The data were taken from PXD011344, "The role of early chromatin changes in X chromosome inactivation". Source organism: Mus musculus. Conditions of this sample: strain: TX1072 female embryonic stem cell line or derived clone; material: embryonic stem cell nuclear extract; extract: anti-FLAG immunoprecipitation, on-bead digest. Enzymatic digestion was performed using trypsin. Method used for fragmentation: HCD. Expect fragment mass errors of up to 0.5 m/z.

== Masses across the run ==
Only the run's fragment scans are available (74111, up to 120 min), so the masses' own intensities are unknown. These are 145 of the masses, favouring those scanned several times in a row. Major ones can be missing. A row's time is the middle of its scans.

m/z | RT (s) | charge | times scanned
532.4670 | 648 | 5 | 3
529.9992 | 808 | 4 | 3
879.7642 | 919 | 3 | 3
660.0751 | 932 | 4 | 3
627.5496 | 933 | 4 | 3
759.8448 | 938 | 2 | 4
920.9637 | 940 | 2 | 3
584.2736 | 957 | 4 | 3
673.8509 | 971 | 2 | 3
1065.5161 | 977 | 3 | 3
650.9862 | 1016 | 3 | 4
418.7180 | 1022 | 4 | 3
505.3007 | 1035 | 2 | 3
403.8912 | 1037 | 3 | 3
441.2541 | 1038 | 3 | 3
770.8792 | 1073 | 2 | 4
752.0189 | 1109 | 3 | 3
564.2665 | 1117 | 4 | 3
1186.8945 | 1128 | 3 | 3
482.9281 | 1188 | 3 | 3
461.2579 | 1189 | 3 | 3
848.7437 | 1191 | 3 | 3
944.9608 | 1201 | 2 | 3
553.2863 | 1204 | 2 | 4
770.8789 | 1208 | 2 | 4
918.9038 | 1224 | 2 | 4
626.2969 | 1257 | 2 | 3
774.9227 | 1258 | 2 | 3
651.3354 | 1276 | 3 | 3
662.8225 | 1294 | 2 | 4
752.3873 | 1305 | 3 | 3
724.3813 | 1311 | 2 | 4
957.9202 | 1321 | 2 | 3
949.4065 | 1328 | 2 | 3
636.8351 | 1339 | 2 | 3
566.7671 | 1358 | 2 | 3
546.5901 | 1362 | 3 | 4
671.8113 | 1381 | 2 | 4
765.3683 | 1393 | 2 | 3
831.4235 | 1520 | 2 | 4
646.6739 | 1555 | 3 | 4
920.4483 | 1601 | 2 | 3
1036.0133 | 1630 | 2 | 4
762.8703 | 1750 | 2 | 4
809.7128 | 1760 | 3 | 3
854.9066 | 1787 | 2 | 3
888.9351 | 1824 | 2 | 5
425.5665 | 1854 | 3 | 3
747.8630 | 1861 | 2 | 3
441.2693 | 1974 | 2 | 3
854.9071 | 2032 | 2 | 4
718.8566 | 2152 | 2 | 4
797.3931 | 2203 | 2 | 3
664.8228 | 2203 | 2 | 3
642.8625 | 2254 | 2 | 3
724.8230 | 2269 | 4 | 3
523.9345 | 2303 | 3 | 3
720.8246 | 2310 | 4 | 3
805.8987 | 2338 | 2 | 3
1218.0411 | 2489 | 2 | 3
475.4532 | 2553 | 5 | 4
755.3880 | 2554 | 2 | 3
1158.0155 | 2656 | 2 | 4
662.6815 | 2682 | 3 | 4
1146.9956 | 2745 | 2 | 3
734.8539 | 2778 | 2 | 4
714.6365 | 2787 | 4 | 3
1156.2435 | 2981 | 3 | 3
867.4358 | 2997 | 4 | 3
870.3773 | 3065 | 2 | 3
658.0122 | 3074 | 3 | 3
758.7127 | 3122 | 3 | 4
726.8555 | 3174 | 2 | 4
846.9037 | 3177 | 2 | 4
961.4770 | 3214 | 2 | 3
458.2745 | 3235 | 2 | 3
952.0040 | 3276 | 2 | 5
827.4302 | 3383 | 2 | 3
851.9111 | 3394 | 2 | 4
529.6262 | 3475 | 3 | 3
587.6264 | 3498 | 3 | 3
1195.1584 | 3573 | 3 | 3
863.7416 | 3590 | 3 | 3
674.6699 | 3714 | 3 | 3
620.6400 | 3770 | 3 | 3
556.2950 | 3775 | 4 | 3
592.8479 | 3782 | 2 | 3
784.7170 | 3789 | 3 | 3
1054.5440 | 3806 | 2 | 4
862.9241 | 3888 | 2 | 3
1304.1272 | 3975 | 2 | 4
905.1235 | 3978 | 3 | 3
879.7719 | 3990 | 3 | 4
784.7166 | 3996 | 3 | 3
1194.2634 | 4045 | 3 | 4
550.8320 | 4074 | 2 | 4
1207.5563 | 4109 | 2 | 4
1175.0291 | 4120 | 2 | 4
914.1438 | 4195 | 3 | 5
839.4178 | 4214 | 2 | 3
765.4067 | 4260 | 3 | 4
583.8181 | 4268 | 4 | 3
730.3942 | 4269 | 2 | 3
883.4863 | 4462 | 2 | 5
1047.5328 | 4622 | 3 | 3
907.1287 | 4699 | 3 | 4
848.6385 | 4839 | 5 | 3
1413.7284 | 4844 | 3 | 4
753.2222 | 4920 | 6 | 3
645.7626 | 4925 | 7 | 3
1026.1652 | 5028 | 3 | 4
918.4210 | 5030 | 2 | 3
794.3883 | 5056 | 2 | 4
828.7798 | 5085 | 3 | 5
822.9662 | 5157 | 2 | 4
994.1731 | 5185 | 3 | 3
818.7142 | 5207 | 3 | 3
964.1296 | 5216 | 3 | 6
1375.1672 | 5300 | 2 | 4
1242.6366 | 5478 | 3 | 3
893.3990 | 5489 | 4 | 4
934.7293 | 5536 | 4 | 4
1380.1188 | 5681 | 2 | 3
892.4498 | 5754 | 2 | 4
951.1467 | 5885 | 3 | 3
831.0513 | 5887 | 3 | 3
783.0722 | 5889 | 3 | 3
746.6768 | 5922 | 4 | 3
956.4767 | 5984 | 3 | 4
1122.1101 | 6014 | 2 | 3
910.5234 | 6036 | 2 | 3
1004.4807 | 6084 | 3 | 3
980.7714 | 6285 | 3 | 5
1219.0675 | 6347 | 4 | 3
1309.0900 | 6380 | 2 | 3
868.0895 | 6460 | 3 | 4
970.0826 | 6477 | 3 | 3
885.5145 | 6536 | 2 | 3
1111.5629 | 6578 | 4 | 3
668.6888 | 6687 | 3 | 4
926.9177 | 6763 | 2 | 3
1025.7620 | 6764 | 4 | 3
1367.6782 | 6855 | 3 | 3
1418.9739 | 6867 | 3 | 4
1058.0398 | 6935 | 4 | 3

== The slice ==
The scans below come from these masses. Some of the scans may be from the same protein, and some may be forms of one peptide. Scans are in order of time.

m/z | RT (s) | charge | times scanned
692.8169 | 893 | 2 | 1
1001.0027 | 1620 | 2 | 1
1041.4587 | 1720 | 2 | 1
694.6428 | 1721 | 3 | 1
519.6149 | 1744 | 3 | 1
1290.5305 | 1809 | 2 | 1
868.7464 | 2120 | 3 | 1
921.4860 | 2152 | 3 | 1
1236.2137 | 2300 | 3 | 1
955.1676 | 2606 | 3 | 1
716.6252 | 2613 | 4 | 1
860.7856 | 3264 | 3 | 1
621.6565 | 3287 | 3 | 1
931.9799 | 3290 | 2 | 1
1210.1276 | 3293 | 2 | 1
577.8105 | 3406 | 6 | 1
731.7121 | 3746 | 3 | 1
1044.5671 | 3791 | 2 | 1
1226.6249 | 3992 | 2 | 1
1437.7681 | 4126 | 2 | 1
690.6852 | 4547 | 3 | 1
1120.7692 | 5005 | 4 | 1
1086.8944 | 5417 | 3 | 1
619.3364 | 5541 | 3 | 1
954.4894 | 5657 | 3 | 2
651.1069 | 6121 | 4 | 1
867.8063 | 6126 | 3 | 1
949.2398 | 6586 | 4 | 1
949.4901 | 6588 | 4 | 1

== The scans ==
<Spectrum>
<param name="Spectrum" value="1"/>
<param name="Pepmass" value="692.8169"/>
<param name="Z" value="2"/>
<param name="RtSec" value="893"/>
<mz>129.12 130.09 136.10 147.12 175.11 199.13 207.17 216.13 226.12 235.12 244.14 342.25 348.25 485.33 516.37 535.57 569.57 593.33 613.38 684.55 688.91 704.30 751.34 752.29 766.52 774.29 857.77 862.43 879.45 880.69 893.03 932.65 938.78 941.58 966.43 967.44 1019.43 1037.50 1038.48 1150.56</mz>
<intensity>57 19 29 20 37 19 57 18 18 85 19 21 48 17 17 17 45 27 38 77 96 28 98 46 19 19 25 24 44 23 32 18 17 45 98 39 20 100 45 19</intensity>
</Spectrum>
Candidate peptides:
1. SFIASQGTGNSCGR: confident, 99%
Source protein: TRIO and F-actin-binding protein (Triobp, Q99KW3)
Identified fragments: 1037.50 y11 | 751.34 y8 | 966.43 y10 | 235.12 b2 | 207.17 a2 | 348.25 b3 | 752.29 y8 isotope | 1038.48 y11 isotope | 879.45 y9 | 967.44 y10 isotope | 175.11 y1 | 593.33 y6 | 862.43 y9-NH3 | 1019.43 y11-H2O | 1150.56 y12

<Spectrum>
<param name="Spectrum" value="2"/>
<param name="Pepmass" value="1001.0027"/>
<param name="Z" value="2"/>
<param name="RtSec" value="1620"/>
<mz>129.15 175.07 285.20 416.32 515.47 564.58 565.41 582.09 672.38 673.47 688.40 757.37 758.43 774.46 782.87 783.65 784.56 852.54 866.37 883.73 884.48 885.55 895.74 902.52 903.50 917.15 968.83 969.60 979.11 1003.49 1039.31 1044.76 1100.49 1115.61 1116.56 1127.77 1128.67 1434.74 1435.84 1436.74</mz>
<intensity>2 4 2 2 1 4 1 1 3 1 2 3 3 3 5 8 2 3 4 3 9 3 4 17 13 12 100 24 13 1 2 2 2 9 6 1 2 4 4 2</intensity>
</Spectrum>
Candidate peptides:
1. QRENTENQQNDNLLKR with an M+1 precursor: likely, 75%
2. anything else: unlikely, 25%
Source protein: Protein FAM83B (Fam83b, Q0VBM2), if the peptide is right
Identified fragments: 175.07 y1 | 1100.49 a9 | 416.32 y3

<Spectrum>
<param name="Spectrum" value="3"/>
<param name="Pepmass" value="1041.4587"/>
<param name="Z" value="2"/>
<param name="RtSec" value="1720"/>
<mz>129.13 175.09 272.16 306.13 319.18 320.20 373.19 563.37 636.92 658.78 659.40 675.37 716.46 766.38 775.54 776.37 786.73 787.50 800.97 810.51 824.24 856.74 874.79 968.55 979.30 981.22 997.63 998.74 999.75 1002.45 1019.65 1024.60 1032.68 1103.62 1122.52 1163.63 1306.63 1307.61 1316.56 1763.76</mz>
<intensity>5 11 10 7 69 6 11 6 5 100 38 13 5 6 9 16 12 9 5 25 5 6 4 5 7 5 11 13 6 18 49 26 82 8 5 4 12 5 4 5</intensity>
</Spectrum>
Candidate peptides:
1. WFESTDGRTPETPSGDGSR: confident, 99%
Source protein: TRIO and F-actin-binding protein (Triobp, Q99KW3)
Identified fragments: 658.78 y13^2 | 1032.68 parent-H2O^2 | 319.18 y3 | 810.51 y16^2 | 1002.45 y10 | 776.37 y8 | 675.37 y7 | 1306.63 b11 | 175.09 y1 | 1103.62 y11 | 979.30 b8 | 306.13 a2 | 766.38 b6 | 1307.61 b11 isotope | 716.46 y14^2 | 1763.76 b16 | 1316.56 y13 | 874.79 y17^2

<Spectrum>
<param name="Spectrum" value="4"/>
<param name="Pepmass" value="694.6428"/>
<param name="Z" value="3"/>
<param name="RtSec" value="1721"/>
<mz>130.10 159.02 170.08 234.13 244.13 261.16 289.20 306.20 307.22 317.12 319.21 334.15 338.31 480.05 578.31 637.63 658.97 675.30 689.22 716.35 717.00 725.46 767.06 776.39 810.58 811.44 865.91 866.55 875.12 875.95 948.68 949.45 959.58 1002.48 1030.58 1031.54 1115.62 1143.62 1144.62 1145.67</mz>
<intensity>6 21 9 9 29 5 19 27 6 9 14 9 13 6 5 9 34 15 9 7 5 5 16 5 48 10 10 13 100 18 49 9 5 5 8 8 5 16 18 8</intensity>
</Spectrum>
Same neutral mass as scan 3, at another charge and at about the same time. The peaks in common include scan 3's y3, y7, y8, y10, y13^2, y14^2, y16^2 and y17^2.
Candidate peptides:
1. WFESTDGRTPETPSGDGSR: confident, 99%
Source protein: TRIO and F-actin-binding protein (Triobp, Q99KW3)
Identified fragments: 875.12 y17^2 | 948.68 y18^2 | 810.58 y16^2 | 658.97 y13^2 | 244.13 y2-H2O | 306.20 a2 | 159.02 immonium W | 767.06 y15^2 | 675.30 y7 | 319.21 y3 | 338.31 y7^2 | 865.91 y17-H2O^2 | 334.15 b2 | 716.35 y14^2 | 776.39 y8 | 1002.48 y10 | 578.31 y6

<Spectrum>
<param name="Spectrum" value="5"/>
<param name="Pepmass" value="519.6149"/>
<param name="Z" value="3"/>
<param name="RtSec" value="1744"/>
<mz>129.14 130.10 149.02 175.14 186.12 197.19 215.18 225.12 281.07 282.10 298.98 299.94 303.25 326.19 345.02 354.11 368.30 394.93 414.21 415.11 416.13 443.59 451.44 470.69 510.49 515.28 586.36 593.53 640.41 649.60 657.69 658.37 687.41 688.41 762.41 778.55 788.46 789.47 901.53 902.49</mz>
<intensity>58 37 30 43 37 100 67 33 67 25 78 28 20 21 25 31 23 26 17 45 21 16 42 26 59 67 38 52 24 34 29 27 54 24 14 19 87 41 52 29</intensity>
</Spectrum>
Candidate peptides:
1. ELEANVLTTAPDRK: confident, 99%
Source protein: Structural maintenance of chromosomes protein 4 (Smc4, Q8CG47)
Identified fragments: 788.46 y7 | 215.18 a2 | 515.28 y4 | 129.14 y1-H2O | 687.41 y6 | 901.53 y8 | 593.53 y11^2 | 451.44 y8^2 | 789.47 y7 isotope | 586.36 y5 | 225.12 b2-H2O | 902.49 y8 isotope | 657.69 y12^2 | 394.93 y7^2 | 688.41 y6 isotope | 303.25 y2

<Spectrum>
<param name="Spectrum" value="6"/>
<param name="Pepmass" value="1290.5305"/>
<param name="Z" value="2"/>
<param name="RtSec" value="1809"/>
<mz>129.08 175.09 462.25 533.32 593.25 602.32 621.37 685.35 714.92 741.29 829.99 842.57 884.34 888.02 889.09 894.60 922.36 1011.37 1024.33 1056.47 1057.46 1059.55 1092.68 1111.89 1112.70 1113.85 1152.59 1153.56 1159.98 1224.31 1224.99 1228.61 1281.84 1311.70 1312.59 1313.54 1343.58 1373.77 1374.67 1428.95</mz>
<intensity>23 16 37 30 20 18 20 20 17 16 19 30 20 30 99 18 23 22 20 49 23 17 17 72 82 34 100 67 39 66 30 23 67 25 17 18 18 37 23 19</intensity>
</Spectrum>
Candidate peptides:
1. LERENAEVDGDDDAEEMEAKAED: confident, 99%
Source protein: Eukaryotic translation initiation factor 2 subunit 1 (Eif2s1, Q6ZWX6)
Identified fragments: 1281.84 parent-H2O^2 | 1224.31 b22^2 | 1056.47 b9 | 462.25 y4 | 533.32 y5 | 842.57 b7 | 1057.46 b9 isotope | 922.36 y8 | 1228.61 b11 | 685.35 a6 | 829.99 b15^2 | 894.60 b16^2 | 1343.58 b12

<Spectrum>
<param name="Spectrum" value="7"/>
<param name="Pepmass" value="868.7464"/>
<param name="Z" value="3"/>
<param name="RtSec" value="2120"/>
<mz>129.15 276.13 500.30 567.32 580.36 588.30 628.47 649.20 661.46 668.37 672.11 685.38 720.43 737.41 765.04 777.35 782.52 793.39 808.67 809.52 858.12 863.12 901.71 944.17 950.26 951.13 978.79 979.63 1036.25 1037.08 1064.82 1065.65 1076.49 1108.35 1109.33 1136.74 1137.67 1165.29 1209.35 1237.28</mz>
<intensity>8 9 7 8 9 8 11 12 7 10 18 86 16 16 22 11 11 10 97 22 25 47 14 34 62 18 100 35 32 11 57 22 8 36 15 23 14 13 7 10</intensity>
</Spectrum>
Candidate peptides:
1. MGSGGSGDGPSVSWSQQTRPAAAVTGR: confident, 99%
Source protein: Centrosomal protein CCDC61 (Ccdc61, Q3UJV1)
Identified fragments: 978.79 y19^2 | 808.67 y15^2 | 950.26 y18^2 | 1064.82 y21^2 | 863.12 parent-H2O^3 | 1108.35 y22^2 | 1036.25 y20^2 | 858.12 y16^2 | 1136.74 y23^2 or b24^2 | 765.04 y14^2 | 672.11 y13^2 | 901.71 y17^2 | 1165.29 y24^2 | 649.20 b8 | 777.35 y24^3 | 628.47 y12^2 or y7-NH3 | 1237.28 y26^2 | 276.13 b3 | 1076.49 b13 | 500.30 y10^2

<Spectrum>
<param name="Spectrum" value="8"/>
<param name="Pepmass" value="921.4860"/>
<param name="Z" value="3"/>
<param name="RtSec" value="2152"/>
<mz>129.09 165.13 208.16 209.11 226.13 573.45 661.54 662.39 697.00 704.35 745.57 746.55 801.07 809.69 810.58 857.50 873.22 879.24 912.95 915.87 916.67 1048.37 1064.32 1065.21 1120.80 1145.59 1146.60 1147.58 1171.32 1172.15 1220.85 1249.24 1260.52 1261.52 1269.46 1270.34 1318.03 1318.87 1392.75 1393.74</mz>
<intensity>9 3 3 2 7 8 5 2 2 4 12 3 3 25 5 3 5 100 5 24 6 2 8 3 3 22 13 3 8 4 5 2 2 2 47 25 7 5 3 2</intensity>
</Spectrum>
Candidate peptides: no peptide assigned

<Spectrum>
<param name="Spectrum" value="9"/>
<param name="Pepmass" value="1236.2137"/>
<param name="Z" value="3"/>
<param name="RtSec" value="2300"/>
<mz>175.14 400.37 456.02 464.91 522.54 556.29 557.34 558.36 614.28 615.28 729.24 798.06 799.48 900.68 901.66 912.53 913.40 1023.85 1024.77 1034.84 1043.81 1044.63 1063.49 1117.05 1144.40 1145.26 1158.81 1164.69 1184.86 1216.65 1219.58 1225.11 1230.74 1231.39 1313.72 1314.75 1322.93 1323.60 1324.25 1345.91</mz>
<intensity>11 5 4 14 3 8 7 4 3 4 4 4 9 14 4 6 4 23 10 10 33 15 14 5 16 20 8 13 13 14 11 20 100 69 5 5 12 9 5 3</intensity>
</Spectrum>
Candidate peptides:
1. TDEDRTVMDGGLESDGPNMTENGLEDESRPQRR: probable, 90%
Source protein: FMR1 autosomal homolog 2 (Fxr2, A0A991EKZ2)
Identified fragments: 1043.81 y18^2 | 1144.40 y20^2 | 1063.49 b9 | 464.91 y7^2 | 1322.93 y24^2 | 175.14 y1 | 1323.60 b25-H2O^2 | 799.48 y6 | 556.29 y4 | 1117.05 b21-H2O^2 | 1313.72 y24-H2O^2 | 522.54 y8^2

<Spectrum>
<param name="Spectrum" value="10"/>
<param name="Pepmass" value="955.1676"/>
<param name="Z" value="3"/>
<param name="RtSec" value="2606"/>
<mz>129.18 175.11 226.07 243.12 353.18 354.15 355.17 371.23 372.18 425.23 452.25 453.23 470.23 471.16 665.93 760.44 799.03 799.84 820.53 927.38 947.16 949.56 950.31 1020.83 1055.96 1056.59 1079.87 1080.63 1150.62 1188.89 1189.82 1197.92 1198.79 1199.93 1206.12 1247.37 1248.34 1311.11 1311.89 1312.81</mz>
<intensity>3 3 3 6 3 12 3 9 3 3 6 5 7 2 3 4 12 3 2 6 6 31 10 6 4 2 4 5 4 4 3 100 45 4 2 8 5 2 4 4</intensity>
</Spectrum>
Candidate peptides:
1. QNQVPWASISLRPTQGDKPQTSAPTR: probable, 90%
Source protein: TRIO and F-actin-binding protein (Triobp, Q99KW3)
Identified fragments: 1197.92 y22^2 | 949.56 parent-H2O^3 | 354.15 b3-NH3 | 799.03 y22^3 | 371.23 b3 | 1247.37 y23^2 | 470.23 b4 | 1020.83 y19^2 | 452.25 b4-H2O | 243.12 b2 | 760.44 y7 | 1055.96 y20^2 | 353.18 b3-H2O | 175.11 y1 | 226.07 b2-NH3 | 820.53 y15^2 | 1311.11 y24^2 | 471.16 b4 isotope

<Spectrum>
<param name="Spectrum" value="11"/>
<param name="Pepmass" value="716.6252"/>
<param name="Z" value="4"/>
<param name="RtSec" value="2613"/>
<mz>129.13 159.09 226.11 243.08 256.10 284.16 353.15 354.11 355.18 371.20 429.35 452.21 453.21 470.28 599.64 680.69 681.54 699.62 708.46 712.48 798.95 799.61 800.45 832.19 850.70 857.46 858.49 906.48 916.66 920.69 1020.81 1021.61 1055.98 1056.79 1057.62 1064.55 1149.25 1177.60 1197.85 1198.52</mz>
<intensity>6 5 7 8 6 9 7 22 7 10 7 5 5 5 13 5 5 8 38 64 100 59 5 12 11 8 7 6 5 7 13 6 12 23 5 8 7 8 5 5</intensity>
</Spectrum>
Same neutral mass as scan 10, in a different charge state and at about the same time. Shared peaks include that scan's b2, b3, b4, y19^2, y20^2, y22^2 and y22^3.
Candidate peptides:
1. QNQVPWASISLRPTQGDKPQTSAPTR: probable, 90%
Source protein: TRIO and F-actin-binding protein (Triobp, Q99KW3)
Identified fragments: 798.95 y22^3 | 712.48 parent-H2O^4 | 354.11 b3-NH3 | 1020.81 y19^2 | 1055.98 y20^2 | 832.19 y23^3 | 371.20 b3 | 284.16 b5^2 | 857.46 y8 | 243.08 b2 | 920.69 y17^2 | 1149.25 y21^2 | 226.11 b2-NH3 | 353.15 b3-H2O | 429.35 y8^2 | 159.09 immonium W | 452.21 b4-H2O | 1197.85 y22^2 | 470.28 b4

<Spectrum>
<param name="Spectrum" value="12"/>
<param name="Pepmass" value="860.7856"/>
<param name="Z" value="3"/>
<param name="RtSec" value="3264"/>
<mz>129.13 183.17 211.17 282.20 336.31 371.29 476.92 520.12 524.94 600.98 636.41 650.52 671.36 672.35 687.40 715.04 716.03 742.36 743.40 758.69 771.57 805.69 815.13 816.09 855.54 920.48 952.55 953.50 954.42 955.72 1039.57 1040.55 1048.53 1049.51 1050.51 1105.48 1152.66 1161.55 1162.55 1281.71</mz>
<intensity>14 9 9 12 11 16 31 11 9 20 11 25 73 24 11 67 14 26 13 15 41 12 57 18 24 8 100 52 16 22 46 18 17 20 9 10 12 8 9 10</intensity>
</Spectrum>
Candidate peptides:
1. KADGPRPSLDYVELSPLAPSSPQR: probable, 90%
Source protein: TRIO and F-actin-binding protein (Triobp, Q99KW3)
Identified fragments: 952.55 y9 | 671.36 y6 | 715.04 b13^2 | 815.13 b15^2 | 953.50 y9 isotope | 1039.57 y10 | 771.57 b14^2 | 476.92 y9^2 or b13^3 | 742.36 y7 | 650.52 b12^2 | 855.54 y8 | 672.35 y6 isotope | 955.72 b18^2 | 600.98 b11^2 | 1040.55 y10 isotope | 743.40 y7 isotope | 1152.66 y11 | 336.31 y6^2 | 1105.48 y20^2 | 1281.71 y12 | 183.17 b2-NH3 | 920.48 b17^2

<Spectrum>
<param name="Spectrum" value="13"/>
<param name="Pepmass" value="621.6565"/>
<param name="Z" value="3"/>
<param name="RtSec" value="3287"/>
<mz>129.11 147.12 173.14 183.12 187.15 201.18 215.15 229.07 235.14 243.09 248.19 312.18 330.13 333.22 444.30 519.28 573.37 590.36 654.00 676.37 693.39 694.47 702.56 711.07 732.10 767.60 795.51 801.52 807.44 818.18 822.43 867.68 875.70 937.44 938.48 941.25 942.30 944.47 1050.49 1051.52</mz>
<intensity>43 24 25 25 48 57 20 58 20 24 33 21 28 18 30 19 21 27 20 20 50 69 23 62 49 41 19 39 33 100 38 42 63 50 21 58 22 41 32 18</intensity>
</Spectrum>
Candidate peptides:
1. LDTINKQLDECASAITK: confident, 99%
Source protein: Structural maintenance of chromosomes protein 4 (Smc4, Q8CG47)
Identified fragments: 818.18 y15^2 | 875.70 y16^2 | 711.07 y13^2 | 229.07 b2 | 201.18 a2 | 693.39 y7 | 937.44 y9 | 129.11 y1-H2O | 767.60 y14^2 | 822.43 y8 | 248.19 y2 | 1050.49 y10 | 330.13 b3 | 590.36 y6 | 147.12 y1 | 938.48 y9 isotope | 312.18 b3-H2O | 573.37 y6-NH3 | 654.00 y12^2 | 676.37 y7-NH3 | 519.28 y5 | 795.51 b7-H2O | 1051.52 y10 isotope

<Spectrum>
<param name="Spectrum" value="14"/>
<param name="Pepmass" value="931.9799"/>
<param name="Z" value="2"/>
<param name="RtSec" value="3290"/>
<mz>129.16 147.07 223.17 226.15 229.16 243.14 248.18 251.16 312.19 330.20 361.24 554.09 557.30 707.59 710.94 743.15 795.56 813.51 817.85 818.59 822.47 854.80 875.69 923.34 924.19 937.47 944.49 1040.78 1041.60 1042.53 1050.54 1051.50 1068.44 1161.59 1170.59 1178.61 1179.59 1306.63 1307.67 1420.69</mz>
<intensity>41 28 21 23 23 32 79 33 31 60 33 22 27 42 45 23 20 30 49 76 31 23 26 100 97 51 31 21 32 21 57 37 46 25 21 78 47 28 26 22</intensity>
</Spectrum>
The same neutral mass as scan 13, in a different charge state and at about the same time. Recurring here: that scan's y1, y2, y8, y9, y10, y13^2, y15^2 and y16^2.
Candidate peptides:
1. LDTINKQLDECASAITK: confident, 99%
Source protein: Structural maintenance of chromosomes protein 4 (Smc4, Q8CG47)
Identified fragments: 923.34 parent-H2O^2 | 248.18 y2 | 1178.61 y11 | 330.20 b3 | 1050.54 y10 | 937.47 y9 | 817.85 y15^2 | 1179.59 y11 isotope | 710.94 y13^2 | 129.16 y1-H2O | 1051.50 y10 isotope | 361.24 y3 | 1041.60 b9 | 822.47 y8 | 312.19 b3-H2O | 813.51 b7 | 1306.63 y12 | 147.07 y1 | 557.30 b5 | 875.69 y16^2 | 1307.67 y12 isotope | 1161.59 y11-NH3 | 229.16 b2 | 1420.69 y13 | 1042.53 b9 isotope | 1170.59 b10 | 795.56 b7-H2O

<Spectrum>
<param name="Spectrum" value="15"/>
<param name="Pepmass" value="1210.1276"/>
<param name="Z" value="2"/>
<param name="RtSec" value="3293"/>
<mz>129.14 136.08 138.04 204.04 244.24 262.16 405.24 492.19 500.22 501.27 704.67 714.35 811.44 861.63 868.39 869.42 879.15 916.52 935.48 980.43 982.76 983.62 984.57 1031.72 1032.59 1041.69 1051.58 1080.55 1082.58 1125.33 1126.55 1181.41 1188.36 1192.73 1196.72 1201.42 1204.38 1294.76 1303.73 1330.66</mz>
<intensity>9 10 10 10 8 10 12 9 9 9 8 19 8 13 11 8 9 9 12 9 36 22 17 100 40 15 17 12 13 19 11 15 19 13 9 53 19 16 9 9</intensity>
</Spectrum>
Candidate peptides:
1. WRVVTLQGQIIEQSGTMSGGGSK: possible, 60%
2. anything else: possible, 40%
Source protein: Structural maintenance of chromosomes protein 4 (Smc4, Q8CG47), if the peptide is right
Identified fragments: 1201.42 parent-H2O^2 | 1125.33 y12 | 1051.58 b9-NH3 | 1294.76 b11 | 405.24 y5 | 868.39 y10 | 492.19 y6 | 129.14 y1-H2O | 869.42 y10 isotope

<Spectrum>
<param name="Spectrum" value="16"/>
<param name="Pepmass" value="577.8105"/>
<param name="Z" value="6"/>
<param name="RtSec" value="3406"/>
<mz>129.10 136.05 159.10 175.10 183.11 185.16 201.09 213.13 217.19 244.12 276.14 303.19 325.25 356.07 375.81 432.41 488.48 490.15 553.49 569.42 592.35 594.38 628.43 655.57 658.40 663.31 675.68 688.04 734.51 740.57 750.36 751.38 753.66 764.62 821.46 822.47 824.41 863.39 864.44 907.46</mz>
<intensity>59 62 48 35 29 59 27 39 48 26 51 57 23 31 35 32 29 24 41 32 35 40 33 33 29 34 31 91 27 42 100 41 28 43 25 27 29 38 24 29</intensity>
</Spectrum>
Candidate peptides:
1. VLYKLPGHAGSINEVAFHPDEPIILSASSDKR with an M+1 precursor: probable, 90%
Source protein: U5 small nuclear ribonucleoprotein 40 kDa protein (Snrnp40, Q6PE01)
Identified fragments: 750.36 y7 | 136.05 immonium Y | 185.16 a2 | 303.19 y2 | 764.62 y14^2 | 740.57 b14^2 | 751.38 y7 isotope | 213.13 b2 | 863.39 y8 | 375.81 y7^2 | 175.10 y1 | 592.35 y5 | 663.31 y6 | 628.43 y17^3 | 432.41 y8^2 | 658.40 y12^2 | 490.15 b9^2 | 864.44 y8 isotope

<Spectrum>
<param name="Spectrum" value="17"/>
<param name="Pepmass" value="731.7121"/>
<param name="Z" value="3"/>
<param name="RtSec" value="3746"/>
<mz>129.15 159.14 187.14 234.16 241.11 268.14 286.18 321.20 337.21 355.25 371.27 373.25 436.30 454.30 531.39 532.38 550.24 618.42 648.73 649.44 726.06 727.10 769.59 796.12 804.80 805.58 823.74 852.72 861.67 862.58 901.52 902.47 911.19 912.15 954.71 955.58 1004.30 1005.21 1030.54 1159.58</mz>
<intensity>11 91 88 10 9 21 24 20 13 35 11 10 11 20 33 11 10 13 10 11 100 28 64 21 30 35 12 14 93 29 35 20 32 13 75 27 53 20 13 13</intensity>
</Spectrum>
Candidate peptides:
1. CPAEAVTPAGLTKTGAPSPASLGP: possible, 60%
2. anything else: possible, 40%
Source protein: Microtubule-associated serine/threonine-protein kinase 1 (Mast1, Q9R1L5), if the peptide is right
Identified fragments: 726.06 parent-H2O^3 | 861.67 y19^2 | 954.71 y11 or b21^2 | 769.59 b8 | 911.19 b20^2 | 286.18 y3 | 268.14 y3-H2O | 454.30 b5-H2O | 852.72 y19-H2O^2 | 1030.54 b23-H2O^2 | 373.25 y4

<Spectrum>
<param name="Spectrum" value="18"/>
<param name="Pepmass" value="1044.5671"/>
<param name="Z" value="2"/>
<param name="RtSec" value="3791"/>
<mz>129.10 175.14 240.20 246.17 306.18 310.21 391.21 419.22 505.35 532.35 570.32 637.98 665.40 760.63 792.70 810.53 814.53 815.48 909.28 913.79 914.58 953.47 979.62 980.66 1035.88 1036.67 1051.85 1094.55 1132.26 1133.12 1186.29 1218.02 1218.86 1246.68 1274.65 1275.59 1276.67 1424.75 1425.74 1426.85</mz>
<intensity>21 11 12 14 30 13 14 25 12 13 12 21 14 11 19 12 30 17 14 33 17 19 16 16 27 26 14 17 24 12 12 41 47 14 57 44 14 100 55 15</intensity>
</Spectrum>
Candidate peptides:
1. NFGAQNREPFIPVLSTAVK: possible, 60%
2. anything else: possible, 40%
Source protein: HEAT repeat-containing protein 1 (Heatr1, G3X9B1), if the peptide is right
Identified fragments: 1274.65 b11 | 1275.59 b11 isotope | 913.79 y17^2 | 814.53 y8 | 1035.88 parent-H2O^2 | 129.10 y1-H2O | 637.98 b11^2 | 792.70 b14^2 | 815.48 y8 isotope | 1246.68 a11 | 246.17 y2 | 505.35 y5

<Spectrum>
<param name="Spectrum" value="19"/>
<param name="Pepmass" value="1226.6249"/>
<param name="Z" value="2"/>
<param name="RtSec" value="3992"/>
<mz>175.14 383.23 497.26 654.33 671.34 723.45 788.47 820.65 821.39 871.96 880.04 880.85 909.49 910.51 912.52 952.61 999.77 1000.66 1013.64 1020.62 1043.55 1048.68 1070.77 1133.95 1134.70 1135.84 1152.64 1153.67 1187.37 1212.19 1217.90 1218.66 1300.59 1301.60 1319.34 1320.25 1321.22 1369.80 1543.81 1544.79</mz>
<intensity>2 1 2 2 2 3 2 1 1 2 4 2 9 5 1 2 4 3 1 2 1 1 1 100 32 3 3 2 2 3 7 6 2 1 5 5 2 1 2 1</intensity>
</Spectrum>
Compared with scan 12, the neutral mass is about 128.10 Da lighter. Shared peaks include scan 12's y6, y9 and y11.
Candidate peptides:
1. ADGPRPSLDYVELSPLAPSSPQR: probable, 90%
Source protein: TRIO and F-actin-binding protein (Triobp, Q99KW3)
Identified fragments: 1133.95 y21^2 | 1134.70 y11-H2O | 909.49 b9 | 910.51 b9 isotope | 1135.84 y11-H2O isotope | 1152.64 y11 | 952.61 y9 | 654.33 y6-NH3 | 671.34 y6 | 1300.59 b12 | 497.26 b5 | 175.14 y1 | 1301.60 b12 isotope

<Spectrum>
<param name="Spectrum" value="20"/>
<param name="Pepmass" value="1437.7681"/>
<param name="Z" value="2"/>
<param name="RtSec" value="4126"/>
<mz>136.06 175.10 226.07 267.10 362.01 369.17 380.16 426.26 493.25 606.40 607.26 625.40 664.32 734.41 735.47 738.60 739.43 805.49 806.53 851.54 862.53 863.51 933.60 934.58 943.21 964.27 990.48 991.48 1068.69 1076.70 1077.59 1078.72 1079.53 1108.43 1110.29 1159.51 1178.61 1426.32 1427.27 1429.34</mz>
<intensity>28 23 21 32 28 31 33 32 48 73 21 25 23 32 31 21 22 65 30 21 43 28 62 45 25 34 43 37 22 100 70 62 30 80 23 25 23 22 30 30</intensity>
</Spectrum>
Candidate peptides:
1. HELLLGAAGAGPGAGPQQATPGALLQAGPPR with an M+1 precursor: unlikely, 30%
2. HELLLGAAGAGPGAGPQ(deam)QATPGALLQAGPPR: unlikely, 25%
3. HELLLGAAGAGPGAGPQQ(deam)ATPGALLQAGPPR: unlikely, 15%
4. anything else: unlikely, 30%
Source protein: U5 small nuclear ribonucleoprotein 40 kDa protein (Snrnp40, Q6PE01), if the peptide is right
Identified fragments for the leading candidate: 1076.70 y11 | 606.40 b5 | 1077.59 y11 isotope | 805.49 b8 | 933.60 b10 | 493.25 b4 | 934.58 b10 isotope | 862.53 b9 | 990.48 b11 | 380.16 b3 | 426.26 y4 | 267.10 b2 | 734.41 b7 | 369.17 y3 | 806.53 b8 isotope | 863.51 b9 isotope | 625.40 y6 | 175.10 y1 | 1068.69 b24^2 | 738.60 y7 | 851.54 y8 | 607.26 b5 isotope

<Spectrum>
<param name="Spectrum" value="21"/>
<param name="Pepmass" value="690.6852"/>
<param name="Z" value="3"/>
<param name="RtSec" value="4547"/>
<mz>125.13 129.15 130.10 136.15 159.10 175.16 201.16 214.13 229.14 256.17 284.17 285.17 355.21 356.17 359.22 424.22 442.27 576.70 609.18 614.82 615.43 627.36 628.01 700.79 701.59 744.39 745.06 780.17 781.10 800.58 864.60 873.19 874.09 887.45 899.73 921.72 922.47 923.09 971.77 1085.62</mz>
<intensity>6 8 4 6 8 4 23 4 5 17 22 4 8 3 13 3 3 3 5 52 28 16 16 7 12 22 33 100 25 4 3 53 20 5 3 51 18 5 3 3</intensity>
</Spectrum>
Candidate peptides:
1. DIPWASFPLRPTQSDSPR: confident, 99%
Source protein: TRIO and F-actin-binding protein (Triobp, Q99KW3)
Identified fragments: 780.17 y14^2 | 873.19 y15^2 | 614.82 y16^3 | 921.72 y16^2 | 201.16 a2 | 744.39 y13^2 | 627.36 y11^2 | 359.22 y3 | 159.10 immonium W | 700.79 y12^2 | 229.14 b2 | 887.45 y8 | 175.16 y1

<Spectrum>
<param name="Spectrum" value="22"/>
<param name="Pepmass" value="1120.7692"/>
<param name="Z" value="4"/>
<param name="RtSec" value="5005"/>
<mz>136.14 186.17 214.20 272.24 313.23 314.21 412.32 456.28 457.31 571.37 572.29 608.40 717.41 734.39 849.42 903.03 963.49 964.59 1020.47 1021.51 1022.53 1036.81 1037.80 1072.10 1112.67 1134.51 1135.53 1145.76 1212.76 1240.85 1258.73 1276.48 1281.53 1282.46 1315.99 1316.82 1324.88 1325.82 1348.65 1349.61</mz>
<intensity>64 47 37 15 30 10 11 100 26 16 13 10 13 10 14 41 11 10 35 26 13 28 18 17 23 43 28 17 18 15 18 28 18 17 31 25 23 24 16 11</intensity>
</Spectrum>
Candidate peptides:
1. NVVVTILDDGIERNHPDLAPNYDSYASYDVNGNDYDPSPR: probable, 90%
Source protein: Proprotein convertase subtilisin/kexin type 6 (Pcsk6, F6XJP7)
Identified fragments: 456.28 y4 | 136.14 immonium Y | 186.17 a2 | 1134.51 y10 | 214.20 b2 | 1020.47 y9 | 313.23 b3 | 1036.81 b19^2 | 1135.53 y10 isotope | 457.31 y4 isotope | 1021.51 y9 isotope | 1324.88 b24^2 | 1281.53 b23^2 | 1348.65 y12 | 571.37 y5 | 272.24 y2 | 1240.85 y22^2 | 849.42 y7 | 717.41 y6-NH3 | 963.49 y8 | 412.32 b4 | 1349.61 y12 isotope | 734.39 y6 | 608.40 b6-H2O

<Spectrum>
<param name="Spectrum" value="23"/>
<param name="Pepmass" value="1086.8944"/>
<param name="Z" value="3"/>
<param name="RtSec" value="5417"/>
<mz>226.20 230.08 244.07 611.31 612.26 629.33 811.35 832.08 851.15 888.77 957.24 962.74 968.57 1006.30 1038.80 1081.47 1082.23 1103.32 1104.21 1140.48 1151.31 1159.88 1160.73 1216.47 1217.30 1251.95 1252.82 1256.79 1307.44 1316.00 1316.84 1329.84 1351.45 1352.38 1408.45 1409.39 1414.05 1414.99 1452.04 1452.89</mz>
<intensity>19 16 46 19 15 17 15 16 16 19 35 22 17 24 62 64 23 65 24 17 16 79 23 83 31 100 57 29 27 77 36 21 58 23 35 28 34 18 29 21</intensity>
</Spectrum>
Candidate peptides:
1. ENISNAQALLEYHLSYLQEVEQLRLER: confident, 99%
Source protein: FMR1 autosomal homolog 2 (Fxr2, A0A991EKZ2)
Identified fragments: 1251.95 y20^2 | 1216.47 y19^2 | 1159.88 y18^2 | 1316.00 y21^2 | 1103.32 y17^2 | 1038.80 y16^2 | 1351.45 y22^2 | 244.07 b2 | 1408.45 y23^2 | 957.24 y15^2 | 1452.04 y24^2 | 1006.30 y25^3 | 888.77 y14^2 | 226.20 b2-H2O | 611.31 b6-H2O | 629.33 b6 | 968.57 y24^3 | 832.08 y13^2 | 811.35 b8-NH3 or y19^3

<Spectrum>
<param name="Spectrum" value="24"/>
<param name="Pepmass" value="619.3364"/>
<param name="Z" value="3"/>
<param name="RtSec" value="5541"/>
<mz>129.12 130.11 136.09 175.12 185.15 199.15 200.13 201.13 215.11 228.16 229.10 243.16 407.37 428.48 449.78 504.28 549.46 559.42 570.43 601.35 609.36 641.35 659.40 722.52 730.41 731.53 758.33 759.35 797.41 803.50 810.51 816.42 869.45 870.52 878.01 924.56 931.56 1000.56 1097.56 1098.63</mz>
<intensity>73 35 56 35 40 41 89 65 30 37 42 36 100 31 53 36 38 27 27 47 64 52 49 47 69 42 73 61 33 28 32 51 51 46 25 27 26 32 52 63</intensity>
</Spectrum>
Candidate peptides: no reliable match

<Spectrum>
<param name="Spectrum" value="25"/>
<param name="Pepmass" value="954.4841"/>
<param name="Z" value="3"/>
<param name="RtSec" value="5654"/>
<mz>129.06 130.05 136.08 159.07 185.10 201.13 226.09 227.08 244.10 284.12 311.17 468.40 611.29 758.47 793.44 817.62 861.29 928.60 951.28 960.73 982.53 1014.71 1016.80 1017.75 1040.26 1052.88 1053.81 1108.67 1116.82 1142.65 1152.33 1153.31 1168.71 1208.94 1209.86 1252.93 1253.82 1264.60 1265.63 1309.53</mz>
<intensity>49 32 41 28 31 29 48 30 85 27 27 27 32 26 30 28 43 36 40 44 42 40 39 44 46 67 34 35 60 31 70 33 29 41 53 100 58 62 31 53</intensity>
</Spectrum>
Candidate peptides:
1. ENISNAQ(deam)ALLEYHLSYLQEVEQLR: unlikely, 30%
2. ENISNAQALLEYHLSYLQEVEQLR with an M+1 precursor: unlikely, 15%
3. ENISNAQALLEYHLSYLQ(deam)EVEQLR: unlikely, 15%
4. ENISNAQALLEYHLSYLQEVEQ(deam)LR: unlikely, 10%
5. anything else: unlikely, 30%
Source protein: FMR1 autosomal homolog 2 (Fxr2, A0A991EKZ2), if the peptide is right
Identified fragments for the leading candidate: 1252.93 y21^2 | 244.10 b2 | 1052.88 y17^2 | 1264.60 y10 | 1209.86 y20^2 | 1309.53 y22^2 | 226.09 b2-H2O | 960.73 y15^2 | 136.08 immonium Y | 1014.71 y8 | 1016.80 y16^2 | 611.29 b6-H2O | 1265.63 y10 isotope

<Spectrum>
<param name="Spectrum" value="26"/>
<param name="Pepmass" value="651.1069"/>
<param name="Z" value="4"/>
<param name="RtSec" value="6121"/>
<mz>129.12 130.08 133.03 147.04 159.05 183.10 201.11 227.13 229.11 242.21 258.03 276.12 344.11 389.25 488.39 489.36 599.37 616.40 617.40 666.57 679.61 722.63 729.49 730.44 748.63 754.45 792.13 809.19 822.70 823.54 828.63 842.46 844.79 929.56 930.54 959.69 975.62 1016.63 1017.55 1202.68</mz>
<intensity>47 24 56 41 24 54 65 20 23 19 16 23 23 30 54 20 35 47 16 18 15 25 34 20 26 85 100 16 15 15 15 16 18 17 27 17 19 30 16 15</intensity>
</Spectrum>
Candidate peptides:
1. EVLDDLTKEDLKWSSLLQVIEK: confident, 99%
Source protein: E3 ubiquitin-protein ligase listerin (Ltn1, Q6A009)
Identified fragments: 792.13 y20^3 | 754.45 y19^3 | 201.11 a2 | 488.39 y4 | 129.12 y1-H2O | 616.40 y5 | 147.04 y1 | 599.37 y5-NH3 | 729.49 y6 | 1016.63 y9 | 389.25 y3 | 722.63 y12^2 | 159.05 immonium W | 276.12 y2 | 229.11 b2 | 730.44 y6 isotope | 489.36 y4 isotope | 844.79 y14^2 | 929.56 y8 | 842.46 y7 | 617.40 y5 isotope | 1017.55 y9 isotope | 1202.68 y10

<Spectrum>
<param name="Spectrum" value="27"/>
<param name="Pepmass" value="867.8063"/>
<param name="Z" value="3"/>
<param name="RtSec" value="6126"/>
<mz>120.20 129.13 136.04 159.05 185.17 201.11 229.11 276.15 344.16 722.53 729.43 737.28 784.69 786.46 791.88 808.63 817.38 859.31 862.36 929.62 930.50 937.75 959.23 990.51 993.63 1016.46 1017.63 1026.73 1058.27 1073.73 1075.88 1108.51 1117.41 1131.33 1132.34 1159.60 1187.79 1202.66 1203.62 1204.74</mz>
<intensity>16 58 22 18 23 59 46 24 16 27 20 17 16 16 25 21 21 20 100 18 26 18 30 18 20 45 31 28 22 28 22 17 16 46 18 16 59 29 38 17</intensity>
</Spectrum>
Same neutral mass as scan 26, at another charge and at about the same time. Recurring here: that scan's b2, y2, y6, y8, y9, y10, y12^2 and y20^3.
Candidate peptides:
1. EVLDDLTKEDLKWSSLLQVIEK: probable, 90%
Source protein: E3 ubiquitin-protein ligase listerin (Ltn1, Q6A009)
Identified fragments: 201.11 a2 | 129.13 y1-H2O | 229.11 b2 | 1016.46 y9 | 1017.63 y9 isotope | 959.23 y16^2 | 1202.66 y10 | 722.53 y12^2 | 791.88 y20^3 | 276.15 y2 | 729.43 y6 | 993.63 b17^2 | 929.62 y8 | 159.05 immonium W | 786.46 b7

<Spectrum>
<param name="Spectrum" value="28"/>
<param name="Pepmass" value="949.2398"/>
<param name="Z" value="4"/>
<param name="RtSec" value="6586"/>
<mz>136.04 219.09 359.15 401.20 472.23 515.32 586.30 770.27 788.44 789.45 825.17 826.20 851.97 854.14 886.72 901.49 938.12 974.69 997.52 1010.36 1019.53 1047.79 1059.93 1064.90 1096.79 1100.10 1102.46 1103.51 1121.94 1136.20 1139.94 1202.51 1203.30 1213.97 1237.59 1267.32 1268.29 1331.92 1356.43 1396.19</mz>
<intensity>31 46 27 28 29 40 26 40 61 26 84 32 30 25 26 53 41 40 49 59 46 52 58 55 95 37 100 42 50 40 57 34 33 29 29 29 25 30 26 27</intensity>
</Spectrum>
Compared with scan 5, the neutral mass is about 2237.11 Da heavier. Shared peaks include that scan's y4, y5 and y8.
Candidate peptides:
1. FAASIQGLSEQEEYLCVQIKELEANVLTTAPDRK: probable, 90%
Source protein: Structural maintenance of chromosomes protein 4 (Smc4, Q8CG47)
Identified fragments: 1102.46 y29^3 | 788.44 y7 or b8 | 1059.93 y28^3 | 1139.94 y30^3 | 1064.90 y19^2 | 901.49 y8 | 219.09 b2 | 515.32 y4 | 1202.51 y21^2 | 136.04 immonium Y | 1331.92 y23^2 | 1267.32 y22^2 | 472.23 b5-H2O | 401.20 y3-NH3 | 359.15 b4-H2O | 1396.19 y24^2 | 586.30 y5

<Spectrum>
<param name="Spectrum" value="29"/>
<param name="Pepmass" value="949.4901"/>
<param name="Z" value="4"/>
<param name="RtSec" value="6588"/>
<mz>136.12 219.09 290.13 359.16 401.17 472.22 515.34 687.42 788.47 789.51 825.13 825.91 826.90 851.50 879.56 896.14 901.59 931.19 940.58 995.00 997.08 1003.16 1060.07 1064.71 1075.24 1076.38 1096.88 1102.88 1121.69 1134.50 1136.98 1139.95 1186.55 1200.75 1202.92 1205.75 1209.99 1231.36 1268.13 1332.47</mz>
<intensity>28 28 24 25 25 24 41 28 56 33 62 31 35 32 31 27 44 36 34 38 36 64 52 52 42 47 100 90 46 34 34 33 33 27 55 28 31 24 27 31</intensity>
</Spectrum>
Candidate peptides:
1. FAASIQGLSEQEEYLCVQIKELEANVLTTAPDRK with an M+1 precursor: possible, 45%
2. FAASIQGLSEQEEYLCVQIKELEAN(deam)VLTTAPDRK: unlikely, 30%
3. FAASIQGLSEQEEYLCVQ(deam)IKELEANVLTTAPDRK: unlikely, 5%
4. anything else: unlikely, 20%
Source protein: Structural maintenance of chromosomes protein 4 (Smc4, Q8CG47)
Identified fragments for the leading candidate: 1003.16 y26^3 | 788.47 y7 or b8 | 1202.92 y21^2 | 1064.71 y19^2 | 901.59 y8 | 515.34 y4 | 931.19 y24^3 | 136.12 immonium Y | 219.09 b2 | 687.42 y6 | 359.16 b4-H2O | 401.17 y3-NH3 | 472.22 b5-H2O | 290.13 b3

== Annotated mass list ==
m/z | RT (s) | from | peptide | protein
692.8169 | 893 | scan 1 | SFIASQGTGNSCGR | Triobp
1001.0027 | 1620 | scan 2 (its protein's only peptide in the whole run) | QRENTENQQNDNLLKR with an M+1 precursor (uncertain) | Fam83b, if the peptide is right (rests on one peptide)
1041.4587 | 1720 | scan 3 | WFESTDGRTPETPSGDGSR | Triobp
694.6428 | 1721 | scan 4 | WFESTDGRTPETPSGDGSR | Triobp
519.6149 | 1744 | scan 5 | ELEANVLTTAPDRK | Smc4
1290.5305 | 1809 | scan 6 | LERENAEVDGDDDAEEMEAKAED | Eif2s1
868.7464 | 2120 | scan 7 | MGSGGSGDGPSVSWSQQTRPAAAVTGR | Ccdc61
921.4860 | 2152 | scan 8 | unknown | -
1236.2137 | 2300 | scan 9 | TDEDRTVMDGGLESDGPNMTENGLEDESRPQRR | Fxr2
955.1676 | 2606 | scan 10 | QNQVPWASISLRPTQGDKPQTSAPTR | Triobp
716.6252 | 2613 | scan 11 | QNQVPWASISLRPTQGDKPQTSAPTR | Triobp
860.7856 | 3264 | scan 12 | KADGPRPSLDYVELSPLAPSSPQR | Triobp
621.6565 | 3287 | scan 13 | LDTINKQLDECASAITK | Smc4
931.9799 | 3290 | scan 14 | LDTINKQLDECASAITK | Smc4
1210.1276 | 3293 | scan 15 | WRVVTLQGQIIEQSGTMSGGGSK (uncertain) | Smc4, if the peptide is right
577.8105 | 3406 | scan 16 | VLYKLPGHAGSINEVAFHPDEPIILSASSDKR with an M+1 precursor | Snrnp40
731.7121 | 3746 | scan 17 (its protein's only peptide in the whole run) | CPAEAVTPAGLTKTGAPSPASLGP (uncertain) | Mast1, if the peptide is right (rests on one peptide)
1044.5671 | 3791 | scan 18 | NFGAQNREPFIPVLSTAVK (uncertain) | Heatr1, if the peptide is right
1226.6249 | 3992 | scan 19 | ADGPRPSLDYVELSPLAPSSPQR | Triobp
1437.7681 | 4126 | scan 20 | HELLLGAAGAGPGAGPQQATPGALLQAGPPR with an M+1 precursor (only a guess) | Snrnp40, if the peptide is right
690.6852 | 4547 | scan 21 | DIPWASFPLRPTQSDSPR | Triobp
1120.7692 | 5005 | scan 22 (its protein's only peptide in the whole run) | NVVVTILDDGIERNHPDLAPNYDSYASYDVNGNDYDPSPR | Pcsk6 (rests on one peptide)
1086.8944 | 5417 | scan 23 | ENISNAQALLEYHLSYLQEVEQLRLER | Fxr2
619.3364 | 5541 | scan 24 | unknown | -
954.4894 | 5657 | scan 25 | ENISNAQ(deam)ALLEYHLSYLQEVEQLR (only a guess) | Fxr2, if the peptide is right
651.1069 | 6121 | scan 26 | EVLDDLTKEDLKWSSLLQVIEK | Ltn1
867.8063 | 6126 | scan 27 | EVLDDLTKEDLKWSSLLQVIEK | Ltn1
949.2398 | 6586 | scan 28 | FAASIQGLSEQEEYLCVQIKELEANVLTTAPDRK | Smc4
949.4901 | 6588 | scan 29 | FAASIQGLSEQEEYLCVQIKELEANVLTTAPDRK with an M+1 precursor (modification uncertain) | Smc4

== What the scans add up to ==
- Scans 1, 3, 4, 10, 11, 12, 19 and 21: 6 peptides of TRIO and F-actin-binding protein (Triobp, Q99KW3). These scans cover residues 576-593, 602-627, 1584-1607, 1639-1657 and 1910-1923 of its 2014 residues.
- Scans 5, 13, 14, 28 and 29: 3 peptides of Structural maintenance of chromosomes protein 4 (Smc4, Q8CG47). These scans cover residues 819-852 and 904-920 of its 1286 residues. Scan 15 may belong here too.
- Scans 9 and 23: 2 peptides of FMR1 autosomal homolog 2 (Fxr2, A0A991EKZ2). These scans cover residues 427-453 and 630-662 of its 749 residues. Scan 25 may belong here too.